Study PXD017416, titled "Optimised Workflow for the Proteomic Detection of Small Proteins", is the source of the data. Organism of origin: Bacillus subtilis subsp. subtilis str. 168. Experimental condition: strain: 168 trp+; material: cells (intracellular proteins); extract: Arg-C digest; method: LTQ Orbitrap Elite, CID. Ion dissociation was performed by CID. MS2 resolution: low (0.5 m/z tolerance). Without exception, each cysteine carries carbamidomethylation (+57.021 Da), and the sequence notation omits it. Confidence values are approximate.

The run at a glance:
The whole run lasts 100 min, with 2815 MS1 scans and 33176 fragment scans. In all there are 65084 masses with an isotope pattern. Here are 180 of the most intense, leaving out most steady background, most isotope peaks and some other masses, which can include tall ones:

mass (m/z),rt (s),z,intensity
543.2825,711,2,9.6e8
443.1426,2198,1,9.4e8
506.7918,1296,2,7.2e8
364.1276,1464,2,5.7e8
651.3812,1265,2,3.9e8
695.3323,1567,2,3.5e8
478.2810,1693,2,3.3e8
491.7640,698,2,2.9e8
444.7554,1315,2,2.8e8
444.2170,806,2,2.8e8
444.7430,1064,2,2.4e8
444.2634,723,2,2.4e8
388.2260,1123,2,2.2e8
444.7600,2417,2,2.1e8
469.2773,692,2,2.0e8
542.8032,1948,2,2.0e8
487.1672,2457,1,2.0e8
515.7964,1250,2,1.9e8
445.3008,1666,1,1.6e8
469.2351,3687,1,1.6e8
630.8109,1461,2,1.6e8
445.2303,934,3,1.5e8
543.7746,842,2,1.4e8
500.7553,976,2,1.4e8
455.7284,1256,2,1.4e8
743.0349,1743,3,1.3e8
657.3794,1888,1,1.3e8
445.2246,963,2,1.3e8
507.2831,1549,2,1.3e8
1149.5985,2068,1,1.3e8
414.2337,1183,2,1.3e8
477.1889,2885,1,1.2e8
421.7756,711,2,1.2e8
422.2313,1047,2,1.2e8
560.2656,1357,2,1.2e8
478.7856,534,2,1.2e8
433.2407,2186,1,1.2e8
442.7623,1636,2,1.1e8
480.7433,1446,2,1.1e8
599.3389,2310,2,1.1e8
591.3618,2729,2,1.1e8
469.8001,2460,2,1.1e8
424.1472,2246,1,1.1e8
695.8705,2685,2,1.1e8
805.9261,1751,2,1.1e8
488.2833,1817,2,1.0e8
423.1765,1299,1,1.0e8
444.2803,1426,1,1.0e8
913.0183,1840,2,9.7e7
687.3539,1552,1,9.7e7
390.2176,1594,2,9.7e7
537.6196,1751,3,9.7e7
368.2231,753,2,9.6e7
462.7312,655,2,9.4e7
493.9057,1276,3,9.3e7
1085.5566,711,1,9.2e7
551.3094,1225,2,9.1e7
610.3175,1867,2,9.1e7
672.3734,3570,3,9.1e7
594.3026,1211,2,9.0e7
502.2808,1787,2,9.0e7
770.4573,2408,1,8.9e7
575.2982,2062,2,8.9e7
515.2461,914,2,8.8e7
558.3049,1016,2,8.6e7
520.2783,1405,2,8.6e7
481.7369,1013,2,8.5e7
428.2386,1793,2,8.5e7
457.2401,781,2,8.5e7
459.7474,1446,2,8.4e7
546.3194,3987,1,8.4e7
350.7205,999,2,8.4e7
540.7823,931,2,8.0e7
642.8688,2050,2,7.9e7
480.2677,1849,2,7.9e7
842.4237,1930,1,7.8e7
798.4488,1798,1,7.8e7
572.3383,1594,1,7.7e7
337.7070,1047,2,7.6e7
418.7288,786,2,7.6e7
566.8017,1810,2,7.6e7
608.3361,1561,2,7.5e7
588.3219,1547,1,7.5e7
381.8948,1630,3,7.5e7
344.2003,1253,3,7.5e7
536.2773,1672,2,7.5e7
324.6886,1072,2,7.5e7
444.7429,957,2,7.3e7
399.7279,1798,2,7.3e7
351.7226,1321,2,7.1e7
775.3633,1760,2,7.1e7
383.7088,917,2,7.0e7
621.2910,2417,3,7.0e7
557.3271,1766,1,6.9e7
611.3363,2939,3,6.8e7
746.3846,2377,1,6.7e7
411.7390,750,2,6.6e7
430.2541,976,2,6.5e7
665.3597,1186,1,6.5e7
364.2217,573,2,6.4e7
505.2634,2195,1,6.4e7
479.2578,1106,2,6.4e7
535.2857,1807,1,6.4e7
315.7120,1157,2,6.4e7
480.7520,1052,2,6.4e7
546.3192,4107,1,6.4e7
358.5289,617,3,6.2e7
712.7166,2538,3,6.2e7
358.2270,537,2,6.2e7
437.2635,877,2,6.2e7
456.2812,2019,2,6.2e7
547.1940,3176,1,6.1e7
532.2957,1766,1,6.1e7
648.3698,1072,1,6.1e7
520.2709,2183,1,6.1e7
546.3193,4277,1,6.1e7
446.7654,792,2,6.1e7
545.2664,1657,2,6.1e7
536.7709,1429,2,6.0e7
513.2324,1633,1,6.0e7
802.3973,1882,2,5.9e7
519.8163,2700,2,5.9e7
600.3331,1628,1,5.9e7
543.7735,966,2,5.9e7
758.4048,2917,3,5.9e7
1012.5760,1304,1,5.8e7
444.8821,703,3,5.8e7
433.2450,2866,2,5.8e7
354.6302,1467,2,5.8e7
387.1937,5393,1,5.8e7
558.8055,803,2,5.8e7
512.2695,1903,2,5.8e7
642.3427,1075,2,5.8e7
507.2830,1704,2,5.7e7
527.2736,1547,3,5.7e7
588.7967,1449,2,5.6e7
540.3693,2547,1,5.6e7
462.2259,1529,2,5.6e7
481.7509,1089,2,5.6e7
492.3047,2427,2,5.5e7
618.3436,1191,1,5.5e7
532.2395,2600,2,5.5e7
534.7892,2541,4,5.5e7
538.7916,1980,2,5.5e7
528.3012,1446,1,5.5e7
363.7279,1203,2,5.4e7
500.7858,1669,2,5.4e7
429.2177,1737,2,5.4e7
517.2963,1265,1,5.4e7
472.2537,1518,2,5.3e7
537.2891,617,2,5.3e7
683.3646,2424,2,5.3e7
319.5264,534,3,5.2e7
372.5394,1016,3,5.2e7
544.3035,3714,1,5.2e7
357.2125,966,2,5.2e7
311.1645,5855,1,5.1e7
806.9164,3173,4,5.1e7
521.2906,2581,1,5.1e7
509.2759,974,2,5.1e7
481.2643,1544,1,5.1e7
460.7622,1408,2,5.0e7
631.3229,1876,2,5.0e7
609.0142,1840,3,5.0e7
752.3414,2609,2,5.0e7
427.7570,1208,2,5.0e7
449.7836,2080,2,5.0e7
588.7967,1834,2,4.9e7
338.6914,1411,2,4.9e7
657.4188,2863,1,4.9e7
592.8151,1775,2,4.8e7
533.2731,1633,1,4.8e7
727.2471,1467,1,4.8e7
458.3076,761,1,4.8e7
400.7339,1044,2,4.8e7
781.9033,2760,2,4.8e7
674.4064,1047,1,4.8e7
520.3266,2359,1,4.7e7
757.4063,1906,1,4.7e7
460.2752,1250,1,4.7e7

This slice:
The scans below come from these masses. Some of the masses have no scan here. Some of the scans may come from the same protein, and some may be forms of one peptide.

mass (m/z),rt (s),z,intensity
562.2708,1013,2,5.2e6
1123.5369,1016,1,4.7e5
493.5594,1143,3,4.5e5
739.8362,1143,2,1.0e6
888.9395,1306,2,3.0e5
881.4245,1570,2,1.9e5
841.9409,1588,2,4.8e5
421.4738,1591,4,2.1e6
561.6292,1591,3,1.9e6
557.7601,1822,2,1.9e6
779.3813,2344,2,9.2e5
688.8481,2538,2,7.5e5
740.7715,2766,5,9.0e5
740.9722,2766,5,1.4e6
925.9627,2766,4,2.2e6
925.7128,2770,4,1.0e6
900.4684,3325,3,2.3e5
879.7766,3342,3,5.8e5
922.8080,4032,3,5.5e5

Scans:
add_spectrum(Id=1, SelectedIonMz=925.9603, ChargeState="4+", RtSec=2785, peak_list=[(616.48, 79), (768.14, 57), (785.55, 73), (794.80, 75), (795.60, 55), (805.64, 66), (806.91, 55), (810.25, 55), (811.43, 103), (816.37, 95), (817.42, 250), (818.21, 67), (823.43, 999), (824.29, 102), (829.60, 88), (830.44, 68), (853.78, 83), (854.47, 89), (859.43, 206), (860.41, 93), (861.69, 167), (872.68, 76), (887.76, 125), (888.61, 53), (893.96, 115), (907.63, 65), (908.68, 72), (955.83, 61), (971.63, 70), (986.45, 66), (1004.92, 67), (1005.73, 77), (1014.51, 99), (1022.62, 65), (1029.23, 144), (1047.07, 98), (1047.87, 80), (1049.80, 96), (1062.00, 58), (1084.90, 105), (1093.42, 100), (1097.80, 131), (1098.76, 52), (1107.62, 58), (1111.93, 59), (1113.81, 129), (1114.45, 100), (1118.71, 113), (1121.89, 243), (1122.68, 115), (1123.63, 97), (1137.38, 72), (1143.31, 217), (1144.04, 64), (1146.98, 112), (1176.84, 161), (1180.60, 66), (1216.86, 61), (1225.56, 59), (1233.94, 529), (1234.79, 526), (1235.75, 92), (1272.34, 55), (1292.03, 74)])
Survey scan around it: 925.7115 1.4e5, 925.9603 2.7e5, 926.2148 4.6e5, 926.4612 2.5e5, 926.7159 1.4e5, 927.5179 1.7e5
Top candidate: VYVSLKESVLDPQGSAVQ[Deamidated]HALHSMTYNEVQDVR (0.75) or VYVSLKESVLDPQ[Deamidated]GSAVQHALHSMTYNEVQDVR (0.10)
Assigned peaks (top candidate): 616.48 is y5, 859.43 is y7, 1022.62 is y8, 1014.51 is y17^2+, 823.43 is y22^3+, 1118.71 is b10, 860.41 is y7 13C

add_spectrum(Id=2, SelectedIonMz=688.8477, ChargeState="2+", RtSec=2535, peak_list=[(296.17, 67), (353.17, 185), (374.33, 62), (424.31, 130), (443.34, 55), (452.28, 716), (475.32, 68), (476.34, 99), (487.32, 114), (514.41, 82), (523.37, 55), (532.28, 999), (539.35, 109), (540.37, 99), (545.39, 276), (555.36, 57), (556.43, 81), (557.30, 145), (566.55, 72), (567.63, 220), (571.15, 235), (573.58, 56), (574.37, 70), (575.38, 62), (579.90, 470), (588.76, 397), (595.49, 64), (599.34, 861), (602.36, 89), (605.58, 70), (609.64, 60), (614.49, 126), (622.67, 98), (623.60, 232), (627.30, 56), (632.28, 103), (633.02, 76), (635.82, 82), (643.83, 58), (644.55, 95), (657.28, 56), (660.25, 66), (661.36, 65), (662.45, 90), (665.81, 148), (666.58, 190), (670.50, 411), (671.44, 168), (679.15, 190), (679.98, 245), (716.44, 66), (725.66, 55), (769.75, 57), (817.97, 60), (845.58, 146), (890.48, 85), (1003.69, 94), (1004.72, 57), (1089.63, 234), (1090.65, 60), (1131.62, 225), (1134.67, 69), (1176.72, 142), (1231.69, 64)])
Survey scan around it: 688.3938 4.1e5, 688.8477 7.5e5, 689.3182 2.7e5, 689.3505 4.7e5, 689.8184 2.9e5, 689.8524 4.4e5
Top candidate: ISSPFNEDLKNL (0.85)
Assigned peaks: 374.33 is y3, 487.32 is y4, 602.36 is y5, 845.58 is y7, 1089.63 is y9, 545.39 is y9^2+, 1176.72 is y10, 588.76 is y10^2+, 632.28 is y11^2+, 532.28 is b5, 890.48 is b8, 1003.69 is b9, 1131.62 is b10, 579.90 is y10-H2O^2+, 514.41 is b5-H2O, 623.60 is b11^2+ or y11-H2O^2+, 679.98 is parent-H2O^2+, 1004.72 is b9 13C, 1090.65 is y9 13C

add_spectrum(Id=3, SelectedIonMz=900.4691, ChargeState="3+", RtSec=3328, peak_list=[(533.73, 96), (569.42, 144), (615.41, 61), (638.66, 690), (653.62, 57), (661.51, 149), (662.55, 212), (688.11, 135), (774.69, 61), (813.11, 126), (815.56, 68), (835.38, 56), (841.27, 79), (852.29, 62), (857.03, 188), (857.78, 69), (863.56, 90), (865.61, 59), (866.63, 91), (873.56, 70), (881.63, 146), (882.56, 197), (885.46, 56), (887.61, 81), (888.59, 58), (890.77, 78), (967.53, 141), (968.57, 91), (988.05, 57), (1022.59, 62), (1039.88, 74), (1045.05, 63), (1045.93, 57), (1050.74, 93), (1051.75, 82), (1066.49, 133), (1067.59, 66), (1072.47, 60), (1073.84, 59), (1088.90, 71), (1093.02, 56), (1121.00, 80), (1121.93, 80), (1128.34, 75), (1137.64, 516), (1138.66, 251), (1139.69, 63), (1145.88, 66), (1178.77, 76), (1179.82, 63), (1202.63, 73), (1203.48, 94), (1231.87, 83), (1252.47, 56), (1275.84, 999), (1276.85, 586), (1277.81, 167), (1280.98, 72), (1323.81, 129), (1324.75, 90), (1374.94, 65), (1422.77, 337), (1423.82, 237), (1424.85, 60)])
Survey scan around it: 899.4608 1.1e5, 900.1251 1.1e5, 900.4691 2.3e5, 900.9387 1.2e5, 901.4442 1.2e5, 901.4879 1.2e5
Top candidate: HGVDTNDIDVAWVPGAFEIPFAAKK picked at isotope +2 (0.98)
Assigned peaks: 661.51 is y6, 774.69 is y7, 1050.74 is y9, 1178.77 is y11, 1275.84 is y12, 638.66 is y12^2+, 1374.94 is y13, 688.11 is y13^2+, 1202.63 is y22^2+, 1252.47 is y23^2+, 1280.98 is y24^2+, 967.53 is b9, 1066.49 is b10, 533.73 is b10^2+, 1137.64 is b11, 569.42 is b11^2+, 1323.81 is b12, 662.55 is b12^2+, 1422.77 is b13, 815.56 is b16-H2O^2+, 968.57 is b9 13C, 1138.66 is b11 13C, 1179.82 is y11 13C, 1276.85 is y12 13C, 1324.75 is b12 13C, 1423.82 is b13 13C

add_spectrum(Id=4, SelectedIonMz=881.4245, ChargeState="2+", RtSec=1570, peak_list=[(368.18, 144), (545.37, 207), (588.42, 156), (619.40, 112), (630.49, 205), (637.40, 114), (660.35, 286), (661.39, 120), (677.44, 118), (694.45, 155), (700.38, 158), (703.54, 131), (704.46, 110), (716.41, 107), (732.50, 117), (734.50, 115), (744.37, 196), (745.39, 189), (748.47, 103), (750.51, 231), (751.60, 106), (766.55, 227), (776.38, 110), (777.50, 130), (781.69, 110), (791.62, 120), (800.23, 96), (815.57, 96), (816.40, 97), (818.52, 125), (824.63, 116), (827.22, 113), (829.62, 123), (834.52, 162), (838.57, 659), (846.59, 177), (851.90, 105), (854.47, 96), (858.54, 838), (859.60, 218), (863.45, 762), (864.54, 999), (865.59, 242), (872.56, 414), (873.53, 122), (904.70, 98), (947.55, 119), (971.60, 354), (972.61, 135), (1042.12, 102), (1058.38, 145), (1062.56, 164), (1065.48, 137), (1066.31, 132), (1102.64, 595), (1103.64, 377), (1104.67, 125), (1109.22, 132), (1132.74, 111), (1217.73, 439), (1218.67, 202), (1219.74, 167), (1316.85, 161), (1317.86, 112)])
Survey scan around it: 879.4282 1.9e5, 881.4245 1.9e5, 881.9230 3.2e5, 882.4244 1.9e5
Top candidate: KGEMVDMINNGNGQVR (0.90)
Assigned peaks: 630.49 is y6, 744.37 is y7, 858.54 is y8, 971.60 is y9, 1102.64 is y10, 1217.73 is y11, 1316.85 is y12, 545.37 is b5, 660.35 is b6, 1132.74 is b10, 872.56 is parent-H2O^2+, 661.39 is b6 13C, 859.60 is y8 13C, 972.61 is y9 13C, 1103.64 is y10 13C, 1218.67 is y11 13C, 1317.86 is y12 13C

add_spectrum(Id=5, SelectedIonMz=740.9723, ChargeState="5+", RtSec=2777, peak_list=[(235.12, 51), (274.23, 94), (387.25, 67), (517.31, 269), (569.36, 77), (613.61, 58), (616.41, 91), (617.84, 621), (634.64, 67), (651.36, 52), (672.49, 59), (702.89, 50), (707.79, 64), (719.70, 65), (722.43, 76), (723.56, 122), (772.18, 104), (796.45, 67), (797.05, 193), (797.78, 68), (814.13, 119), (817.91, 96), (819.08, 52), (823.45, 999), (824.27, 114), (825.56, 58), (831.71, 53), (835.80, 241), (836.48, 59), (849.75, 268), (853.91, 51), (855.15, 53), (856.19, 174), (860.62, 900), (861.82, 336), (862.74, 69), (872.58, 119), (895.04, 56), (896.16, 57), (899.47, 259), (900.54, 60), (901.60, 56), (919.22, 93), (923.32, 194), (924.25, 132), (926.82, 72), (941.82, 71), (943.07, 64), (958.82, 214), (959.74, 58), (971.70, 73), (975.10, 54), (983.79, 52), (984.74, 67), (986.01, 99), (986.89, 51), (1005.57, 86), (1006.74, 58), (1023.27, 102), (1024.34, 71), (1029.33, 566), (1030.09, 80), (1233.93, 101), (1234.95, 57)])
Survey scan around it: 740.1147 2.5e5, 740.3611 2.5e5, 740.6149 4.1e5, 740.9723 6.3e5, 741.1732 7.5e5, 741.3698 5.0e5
Top candidate: VYVSLKESVLDPQGSAVQHALHSMTYN[Deamidated]EVQDVR (0.50) or VYVSLKESVLDPQGSAVQHALHSMTYNEVQDVR picked at isotope +1 (0.10) or VYVSLKESVLDPQGSAVQ[Deamidated]HALHSMTYNEVQDVR (0.10) or VYVSLKESVLDPQ[Deamidated]GSAVQHALHSMTYNEVQDVR (0.05)
Assigned peaks (top candidate): 274.23 is y2, 517.31 is y4, 616.41 is y5, 860.62 is y7, 797.05 is y13^2+, 823.45 is y22^3+, 899.47 is y24^3+, 617.84 is b11^2+, 1029.33 is b28^3+, 235.12 is a2, 1023.27 is y8 or b28-H2O^3+, 861.82 is y7 13C

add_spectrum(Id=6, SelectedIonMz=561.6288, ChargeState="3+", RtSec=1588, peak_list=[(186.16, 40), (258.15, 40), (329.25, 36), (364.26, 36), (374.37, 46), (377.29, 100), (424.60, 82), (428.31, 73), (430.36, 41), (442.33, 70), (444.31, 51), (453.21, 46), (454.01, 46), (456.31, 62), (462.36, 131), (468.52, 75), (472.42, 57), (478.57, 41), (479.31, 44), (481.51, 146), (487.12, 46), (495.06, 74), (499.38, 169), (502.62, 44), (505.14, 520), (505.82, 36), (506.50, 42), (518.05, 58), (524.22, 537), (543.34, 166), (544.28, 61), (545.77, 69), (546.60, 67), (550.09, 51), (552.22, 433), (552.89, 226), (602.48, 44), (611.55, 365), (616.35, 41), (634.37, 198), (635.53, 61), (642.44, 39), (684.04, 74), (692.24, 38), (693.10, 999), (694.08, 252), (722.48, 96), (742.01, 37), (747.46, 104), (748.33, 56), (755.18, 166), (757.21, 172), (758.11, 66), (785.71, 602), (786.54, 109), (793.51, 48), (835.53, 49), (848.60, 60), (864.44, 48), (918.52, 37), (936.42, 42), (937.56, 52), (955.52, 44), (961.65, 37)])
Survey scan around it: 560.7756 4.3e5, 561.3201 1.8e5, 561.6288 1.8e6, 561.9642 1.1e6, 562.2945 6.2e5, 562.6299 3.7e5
Top candidate: IGKYMELTIEKSDR (0.99)
Assigned peaks: 377.29 is y3, 634.37 is y5, 747.46 is y6, 848.60 is y7, 424.60 is y7^2+, 961.65 is y8, 481.51 is y8^2+, 611.55 is y10^2+, 693.10 is y11^2+, 757.21 is y12^2+, 785.71 is y13^2+, 524.22 is y13^3+, 462.36 is b4, 722.48 is b6, 835.53 is b7, 755.18 is b13^2+, 616.35 is y5-H2O, 444.31 is b4-H2O, 918.52 is b8-H2O, 505.14 is y12^3+ or y4, 635.53 is y5 13C, 748.33 is y6 13C

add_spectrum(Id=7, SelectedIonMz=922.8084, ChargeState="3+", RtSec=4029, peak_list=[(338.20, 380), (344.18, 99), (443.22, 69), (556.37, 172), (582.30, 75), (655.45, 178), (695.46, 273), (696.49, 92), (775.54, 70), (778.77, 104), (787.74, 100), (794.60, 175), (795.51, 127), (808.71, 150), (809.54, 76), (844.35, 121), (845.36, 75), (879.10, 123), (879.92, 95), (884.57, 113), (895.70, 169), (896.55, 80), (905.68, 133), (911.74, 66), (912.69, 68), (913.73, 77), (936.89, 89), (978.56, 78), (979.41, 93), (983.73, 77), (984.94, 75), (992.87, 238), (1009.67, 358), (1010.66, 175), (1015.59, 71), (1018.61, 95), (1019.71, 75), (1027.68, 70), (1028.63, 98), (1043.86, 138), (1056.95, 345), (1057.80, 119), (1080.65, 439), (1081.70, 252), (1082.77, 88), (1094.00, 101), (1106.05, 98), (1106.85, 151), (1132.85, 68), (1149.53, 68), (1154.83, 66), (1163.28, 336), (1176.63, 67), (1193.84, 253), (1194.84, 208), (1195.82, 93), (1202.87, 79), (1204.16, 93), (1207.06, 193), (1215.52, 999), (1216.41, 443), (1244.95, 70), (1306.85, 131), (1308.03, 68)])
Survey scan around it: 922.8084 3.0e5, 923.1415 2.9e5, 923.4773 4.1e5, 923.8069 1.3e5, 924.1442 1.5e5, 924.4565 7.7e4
Top candidate: DLDVLVKEMCEKLLANTVIEDYR (0.99)
Assigned peaks: 338.20 is y2, 582.30 is y4, 695.46 is y5, 794.60 is y6, 1009.67 is y8, 1080.65 is y9, 1193.84 is y10, 1306.85 is y11, 992.87 is y16^2+, 1056.95 is y17^2+, 1106.05 is y18^2+, 808.71 is y20^3+, 344.18 is b3, 443.22 is b4, 556.37 is b5, 655.45 is b6, 912.69 is b8, 1043.86 is b9, 787.74 is b13^2+, 844.35 is b14^2+, 936.89 is b16^2+, 1215.52 is b21^2+, 983.73 is y16-H2O^2+, 778.77 is b13-H2O^2+, 1027.68 is b18-H2O^2+, 1015.59 is a9, 884.57 is a8 or y22^3+, 895.70 is y7 or b8-NH3, 696.49 is y5 13C, 1010.66 is y8 13C, 1081.70 is y9 13C, 1194.84 is y10 13C, 1308.03 is y11 13C

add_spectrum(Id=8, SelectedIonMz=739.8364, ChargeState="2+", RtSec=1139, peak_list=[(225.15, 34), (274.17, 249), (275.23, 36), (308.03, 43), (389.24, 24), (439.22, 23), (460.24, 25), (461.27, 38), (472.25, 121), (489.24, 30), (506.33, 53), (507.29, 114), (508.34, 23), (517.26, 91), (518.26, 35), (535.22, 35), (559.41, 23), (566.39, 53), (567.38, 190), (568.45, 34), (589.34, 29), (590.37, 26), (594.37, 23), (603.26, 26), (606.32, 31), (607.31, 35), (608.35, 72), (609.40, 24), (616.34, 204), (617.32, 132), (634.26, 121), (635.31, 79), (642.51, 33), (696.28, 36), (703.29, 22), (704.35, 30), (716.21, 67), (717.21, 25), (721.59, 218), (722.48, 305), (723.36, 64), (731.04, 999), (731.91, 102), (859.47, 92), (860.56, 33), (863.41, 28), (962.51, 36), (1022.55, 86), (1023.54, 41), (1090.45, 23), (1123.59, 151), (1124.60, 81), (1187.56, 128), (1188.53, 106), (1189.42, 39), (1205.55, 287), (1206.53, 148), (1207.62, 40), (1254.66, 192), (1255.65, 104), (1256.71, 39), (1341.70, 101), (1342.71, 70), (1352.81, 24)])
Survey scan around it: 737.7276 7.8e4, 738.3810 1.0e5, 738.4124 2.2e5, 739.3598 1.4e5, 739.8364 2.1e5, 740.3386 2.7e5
Top candidate: HSMTYNEVQDVR (0.99)
Assigned peaks: 274.17 is y2, 389.24 is y3, 517.26 is y4, 616.34 is y5, 859.47 is y7, 1022.55 is y8, 1123.59 is y9, 1254.66 is y10, 1341.70 is y11, 225.15 is b2, 863.41 is b7, 962.51 is b8, 1090.45 is b9, 1205.55 is b10, 439.22 is b4-H2O, 1187.56 is b10-H2O, 731.04 is parent-H2O^2+, 518.26 is y4 13C, 860.56 is y7 13C, 1023.54 is y8 13C, 1124.60 is y9 13C, 1206.53 is b10 13C, 1255.65 is y10 13C, 1342.71 is y11 13C

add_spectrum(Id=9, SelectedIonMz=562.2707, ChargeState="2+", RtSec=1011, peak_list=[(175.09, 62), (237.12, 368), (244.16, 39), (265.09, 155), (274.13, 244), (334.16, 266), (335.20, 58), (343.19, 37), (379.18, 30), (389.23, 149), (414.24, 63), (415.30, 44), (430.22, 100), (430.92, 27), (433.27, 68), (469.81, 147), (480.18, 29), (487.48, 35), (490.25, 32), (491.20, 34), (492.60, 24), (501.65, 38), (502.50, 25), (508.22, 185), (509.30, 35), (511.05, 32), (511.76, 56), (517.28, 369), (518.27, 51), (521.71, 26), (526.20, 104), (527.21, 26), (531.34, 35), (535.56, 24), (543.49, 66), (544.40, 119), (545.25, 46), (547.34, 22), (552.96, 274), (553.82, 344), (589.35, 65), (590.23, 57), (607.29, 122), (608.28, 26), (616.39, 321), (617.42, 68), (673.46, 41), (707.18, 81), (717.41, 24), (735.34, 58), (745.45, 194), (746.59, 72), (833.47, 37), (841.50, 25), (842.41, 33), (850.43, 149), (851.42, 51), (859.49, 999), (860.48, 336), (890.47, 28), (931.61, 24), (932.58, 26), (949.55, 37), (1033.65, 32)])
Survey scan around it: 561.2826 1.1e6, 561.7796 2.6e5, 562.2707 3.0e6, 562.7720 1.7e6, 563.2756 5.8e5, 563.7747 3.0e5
Compared with scan 8, this peptide measures about 355.13 Da lighter. Recurring here: scan 8's y2, y3, y4, y5 and y7. Moved by the same mass: that scan's b7 to 508.22 (b4 here), b8 to 607.29 (b5 here), b9 to 735.34 (b6 here), b10 to 850.43 (b7 here).
Top candidate: TYNEVQDVR (0.99)
Assigned peaks: 175.09 is y1, 274.13 is y2, 389.23 is y3, 517.28 is y4, 616.39 is y5, 745.45 is y6, 859.49 is y7, 430.22 is y7^2+, 511.76 is y8^2+, 265.09 is b2, 379.18 is b3, 508.22 is b4, 607.29 is b5, 735.34 is b6, 850.43 is b7, 949.55 is b8, 841.50 is y7-H2O, 842.41 is y7-NH3, 490.25 is b4-H2O, 491.20 is b4-NH3, 589.35 is b5-H2O, 717.41 is b6-H2O, 237.12 is a2, 480.18 is a4, 509.30 is b4 13C, 518.27 is y4 13C, 608.28 is b5 13C, 617.42 is y5 13C, 746.59 is y6 13C, 851.42 is b7 13C, 860.48 is y7 13C

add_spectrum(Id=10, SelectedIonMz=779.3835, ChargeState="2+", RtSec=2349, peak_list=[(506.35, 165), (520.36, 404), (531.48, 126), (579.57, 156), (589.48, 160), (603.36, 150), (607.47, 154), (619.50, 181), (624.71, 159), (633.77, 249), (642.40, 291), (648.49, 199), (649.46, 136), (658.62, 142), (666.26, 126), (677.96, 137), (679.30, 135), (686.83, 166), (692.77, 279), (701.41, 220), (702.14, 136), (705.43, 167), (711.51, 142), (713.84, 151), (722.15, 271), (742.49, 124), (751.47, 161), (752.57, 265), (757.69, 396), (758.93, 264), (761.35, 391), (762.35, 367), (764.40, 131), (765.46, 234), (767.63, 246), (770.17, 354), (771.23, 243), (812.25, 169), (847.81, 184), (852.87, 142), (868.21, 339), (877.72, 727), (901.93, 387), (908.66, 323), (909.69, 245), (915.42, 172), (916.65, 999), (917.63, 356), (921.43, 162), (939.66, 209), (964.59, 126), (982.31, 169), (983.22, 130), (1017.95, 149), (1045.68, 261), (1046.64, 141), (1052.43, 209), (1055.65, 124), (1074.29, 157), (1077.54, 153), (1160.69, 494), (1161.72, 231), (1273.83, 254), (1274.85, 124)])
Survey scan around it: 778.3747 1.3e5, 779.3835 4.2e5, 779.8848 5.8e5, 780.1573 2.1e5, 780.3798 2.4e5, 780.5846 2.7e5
Top candidate: GVQIDEPSLLESDR (0.99)
Assigned peaks: 506.35 is y4, 619.50 is y5, 916.65 is y8, 1045.68 is y9, 1160.69 is y10, 1273.83 is y11, 642.40 is b6, 939.66 is b9, 770.17 is parent-H2O^2+, 917.63 is y8 13C, 1046.64 is y9 13C, 1161.72 is y10 13C, 1274.85 is y11 13C

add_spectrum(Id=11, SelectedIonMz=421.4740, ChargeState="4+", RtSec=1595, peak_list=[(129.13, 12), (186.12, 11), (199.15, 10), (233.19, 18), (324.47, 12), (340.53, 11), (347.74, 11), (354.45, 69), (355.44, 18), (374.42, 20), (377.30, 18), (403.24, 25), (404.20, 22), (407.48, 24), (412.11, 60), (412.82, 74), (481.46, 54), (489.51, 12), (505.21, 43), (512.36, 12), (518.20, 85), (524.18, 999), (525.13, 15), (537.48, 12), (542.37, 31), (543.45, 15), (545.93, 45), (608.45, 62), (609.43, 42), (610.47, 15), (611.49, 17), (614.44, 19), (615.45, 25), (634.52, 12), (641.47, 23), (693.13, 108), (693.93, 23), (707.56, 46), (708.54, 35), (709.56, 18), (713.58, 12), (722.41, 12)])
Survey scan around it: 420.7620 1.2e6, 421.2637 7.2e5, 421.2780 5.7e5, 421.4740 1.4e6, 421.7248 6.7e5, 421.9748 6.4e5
The same neutral mass as scan 6, in a different charge state and at about the same time. Recurring here: that scan's y8^2+, y11^2+ and y13^3+.
Top candidate: IGKYMELTIEKSDR (0.99)
Assigned peaks: 481.46 is y8^2+, 545.93 is y9^2+, 693.13 is y11^2+, 524.18 is y13^3+, 518.20 is y13-H2O^3+

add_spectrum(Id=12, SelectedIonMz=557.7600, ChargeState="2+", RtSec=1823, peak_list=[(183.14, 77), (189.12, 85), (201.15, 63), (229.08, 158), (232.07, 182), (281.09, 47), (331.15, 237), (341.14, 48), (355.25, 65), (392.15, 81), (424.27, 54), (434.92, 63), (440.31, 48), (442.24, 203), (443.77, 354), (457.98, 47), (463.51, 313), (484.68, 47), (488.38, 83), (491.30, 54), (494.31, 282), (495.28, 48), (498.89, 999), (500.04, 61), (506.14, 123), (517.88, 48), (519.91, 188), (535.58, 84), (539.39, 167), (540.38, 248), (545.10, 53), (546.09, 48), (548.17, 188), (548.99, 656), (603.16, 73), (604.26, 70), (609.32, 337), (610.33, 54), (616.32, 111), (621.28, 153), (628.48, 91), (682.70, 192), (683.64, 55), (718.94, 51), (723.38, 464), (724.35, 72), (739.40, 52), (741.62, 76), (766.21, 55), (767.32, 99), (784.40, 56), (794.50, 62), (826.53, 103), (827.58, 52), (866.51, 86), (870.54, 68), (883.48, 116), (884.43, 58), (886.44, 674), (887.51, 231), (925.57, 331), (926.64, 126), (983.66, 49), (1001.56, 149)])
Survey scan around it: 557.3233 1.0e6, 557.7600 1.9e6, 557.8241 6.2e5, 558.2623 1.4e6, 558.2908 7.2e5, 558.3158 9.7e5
Top candidate: LDYNDYVGR (0.99)
Assigned peaks: 232.07 is y2, 331.15 is y3, 494.31 is y4, 609.32 is y5, 723.38 is y6, 886.44 is y7, 443.77 is y7^2+, 1001.56 is y8, 229.08 is b2, 392.15 is b3, 506.14 is b4, 621.28 is b5, 784.40 is b6, 883.48 is b7, 488.38 is b4-H2O, 603.16 is b5-H2O, 766.21 is b6-H2O, 767.32 is b6-NH3, 866.51 is b7-NH3, 201.15 is a2, 548.99 is parent-H2O^2+, 495.28 is y4 13C, 610.33 is y5 13C, 724.35 is y6 13C, 884.43 is b7 13C, 887.51 is y7 13C

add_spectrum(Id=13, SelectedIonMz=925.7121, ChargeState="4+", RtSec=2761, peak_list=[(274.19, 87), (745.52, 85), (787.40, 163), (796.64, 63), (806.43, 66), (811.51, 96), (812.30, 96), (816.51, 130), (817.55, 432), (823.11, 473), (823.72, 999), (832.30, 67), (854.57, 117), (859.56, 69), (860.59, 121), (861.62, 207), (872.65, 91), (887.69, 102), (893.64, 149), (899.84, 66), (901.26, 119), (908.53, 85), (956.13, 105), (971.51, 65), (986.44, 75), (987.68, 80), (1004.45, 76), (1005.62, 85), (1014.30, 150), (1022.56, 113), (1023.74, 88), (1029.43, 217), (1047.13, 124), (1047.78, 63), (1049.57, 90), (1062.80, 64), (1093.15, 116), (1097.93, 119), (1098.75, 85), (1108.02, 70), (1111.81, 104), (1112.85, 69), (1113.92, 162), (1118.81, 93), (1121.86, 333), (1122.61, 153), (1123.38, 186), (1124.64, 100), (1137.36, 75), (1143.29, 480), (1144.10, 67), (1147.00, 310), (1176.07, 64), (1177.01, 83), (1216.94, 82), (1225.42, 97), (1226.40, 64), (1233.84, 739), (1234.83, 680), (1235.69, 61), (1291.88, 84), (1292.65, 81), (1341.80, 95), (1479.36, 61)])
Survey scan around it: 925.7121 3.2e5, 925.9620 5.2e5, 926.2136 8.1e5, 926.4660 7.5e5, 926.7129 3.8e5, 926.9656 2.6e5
Relative to scan 8, this peptide measures about 2221.16 Da heavier. Shared peaks include scan 8's y2, y7, y8, y9 and y11.
Top candidate: VYVSLKESVLDPQGSAVQHALHSMTYNEVQDVR (0.99)
Assigned peaks: 274.19 is y2, 745.52 is y6, 859.56 is y7, 1022.56 is y8, 1123.38 is y9, 1341.80 is y11, 796.64 is y13^2+, 832.30 is y14^2+, 1014.30 is y17^2+, 1049.57 is y18^2+, 1093.15 is y19^2+, 1121.86 is y20^2+, 823.11 is y22^3+, 1291.88 is y23^2+, 861.62 is y23^3+, 1113.92 is y30^3+, 1147.00 is y31^3+, 1005.62 is b9, 1118.81 is b10, 1233.84 is b11, 1111.81 is b21^2+, 816.51 is b23^3+, 1143.29 is b31^3+, 1176.07 is b32^3+, 987.68 is b9-H2O, 1023.74 is y8 13C, 1234.83 is b11 13C

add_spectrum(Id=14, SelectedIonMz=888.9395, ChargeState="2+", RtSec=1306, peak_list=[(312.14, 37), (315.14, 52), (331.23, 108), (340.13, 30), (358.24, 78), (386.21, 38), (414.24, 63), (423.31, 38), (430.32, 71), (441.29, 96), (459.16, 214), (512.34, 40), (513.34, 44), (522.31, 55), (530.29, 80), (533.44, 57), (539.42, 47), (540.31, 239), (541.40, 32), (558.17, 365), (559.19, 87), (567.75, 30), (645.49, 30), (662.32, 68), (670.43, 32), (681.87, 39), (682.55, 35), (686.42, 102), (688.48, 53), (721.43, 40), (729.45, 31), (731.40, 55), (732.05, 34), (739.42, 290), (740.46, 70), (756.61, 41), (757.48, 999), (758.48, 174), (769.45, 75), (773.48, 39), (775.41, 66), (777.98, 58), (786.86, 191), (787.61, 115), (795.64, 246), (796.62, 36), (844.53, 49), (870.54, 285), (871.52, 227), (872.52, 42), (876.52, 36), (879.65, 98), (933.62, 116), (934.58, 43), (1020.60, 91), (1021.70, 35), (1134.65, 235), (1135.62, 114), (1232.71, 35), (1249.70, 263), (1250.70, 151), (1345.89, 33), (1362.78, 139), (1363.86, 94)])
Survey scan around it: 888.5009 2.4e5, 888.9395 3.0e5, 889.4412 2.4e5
Top candidate: ADQVIDNSGTLEETKR picked at isotope +1 (0.90)
Assigned peaks: 533.44 is y4, 662.32 is y5, 775.41 is y6, 876.52 is y7, 933.62 is y8, 1020.60 is y9, 1134.65 is y10, 1249.70 is y11, 1362.78 is y12, 795.64 is y14^2+, 315.14 is b3, 414.24 is b4, 645.49 is y5-NH3, 757.48 is y6-H2O, 1232.71 is y11-NH3, 739.42 is b7-NH3, 879.65 is parent-H2O^2+, 740.46 is b7-NH3 13C, 934.58 is y8 13C, 1021.70 is y9 13C, 1135.62 is y10 13C, 1250.70 is y11 13C, 1363.86 is y12 13C

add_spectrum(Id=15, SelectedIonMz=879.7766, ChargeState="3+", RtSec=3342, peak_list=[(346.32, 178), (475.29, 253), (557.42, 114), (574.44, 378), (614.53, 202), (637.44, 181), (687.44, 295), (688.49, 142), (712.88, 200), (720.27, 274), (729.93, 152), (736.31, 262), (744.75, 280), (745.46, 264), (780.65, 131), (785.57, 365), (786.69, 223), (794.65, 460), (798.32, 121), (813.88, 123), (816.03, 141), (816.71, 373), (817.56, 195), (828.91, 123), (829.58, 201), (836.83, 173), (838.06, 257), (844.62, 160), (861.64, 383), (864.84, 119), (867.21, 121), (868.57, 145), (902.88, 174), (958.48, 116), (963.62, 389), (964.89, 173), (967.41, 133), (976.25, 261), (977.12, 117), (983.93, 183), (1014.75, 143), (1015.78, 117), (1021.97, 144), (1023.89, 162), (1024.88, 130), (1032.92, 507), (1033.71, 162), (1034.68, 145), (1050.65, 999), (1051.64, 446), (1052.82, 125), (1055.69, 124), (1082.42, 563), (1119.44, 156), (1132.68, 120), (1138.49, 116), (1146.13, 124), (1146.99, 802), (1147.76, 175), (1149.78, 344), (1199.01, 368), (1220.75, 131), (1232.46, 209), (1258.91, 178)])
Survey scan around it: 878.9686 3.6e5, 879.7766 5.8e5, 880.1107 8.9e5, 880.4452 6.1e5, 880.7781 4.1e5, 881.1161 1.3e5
Top candidate: none found

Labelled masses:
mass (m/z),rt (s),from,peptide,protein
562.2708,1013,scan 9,TYNEVQDVR,purS
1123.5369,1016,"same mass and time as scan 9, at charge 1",TYNEVQDVR,purS
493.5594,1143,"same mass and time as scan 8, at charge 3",HSMTYNEVQDVR,purS
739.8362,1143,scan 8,HSMTYNEVQDVR,purS
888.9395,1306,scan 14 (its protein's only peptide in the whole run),ADQVIDNSGTLEETKR picked at isotope +1,coaE (rests on one peptide)
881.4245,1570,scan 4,KGEMVDMINNGNGQVR,bipA
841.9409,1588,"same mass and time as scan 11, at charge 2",IGKYMELTIEKSDR,purS
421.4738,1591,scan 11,IGKYMELTIEKSDR,purS
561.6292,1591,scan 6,IGKYMELTIEKSDR,purS
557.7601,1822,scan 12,LDYNDYVGR,bipA
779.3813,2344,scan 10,GVQIDEPSLLESDR,yonS
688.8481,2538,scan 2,ISSPFNEDLKNL,yonS
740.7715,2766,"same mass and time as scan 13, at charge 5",VYVSLKESVLDPQGSAVQHALHSMTYNEVQDVR,purS
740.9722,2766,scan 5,VYVSLKESVLDPQGSAVQHALHSMTYN[Deamidated]EVQDVR (uncertain),"purS, if the peptide is right"
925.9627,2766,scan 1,VYVSLKESVLDPQGSAVQ[Deamidated]HALHSMTYNEVQDVR (site uncertain),purS
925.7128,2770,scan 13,VYVSLKESVLDPQGSAVQHALHSMTYNEVQDVR,purS
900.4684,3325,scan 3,HGVDTNDIDVAWVPGAFEIPFAAKK picked at isotope +2,ribH
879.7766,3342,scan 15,no label,-
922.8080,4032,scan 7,DLDVLVKEMCEKLLANTVIEDYR,purS

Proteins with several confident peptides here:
- Scans 1, 6, 7, 8, 9, 11 and 13: 5 peptides of Phosphoribosylformylglycinamidine synthase subunit PurS (purS, P12049). These scans cover residues 6-75 of its 84 residues. Scan 5 may belong here too.
- Scans 2 and 10: 2 peptides of SPbeta prophage-derived uncharacterized lipoprotein YonS (yonS, O31942). These scans cover residues 132-145 and 180-191 of its 203 residues.
- Scans 4 and 12: 2 peptides of Large ribosomal subunit assembly factor BipA (bipA, O07631). These scans cover residues 214-222 and 425-440 of its 612 residues.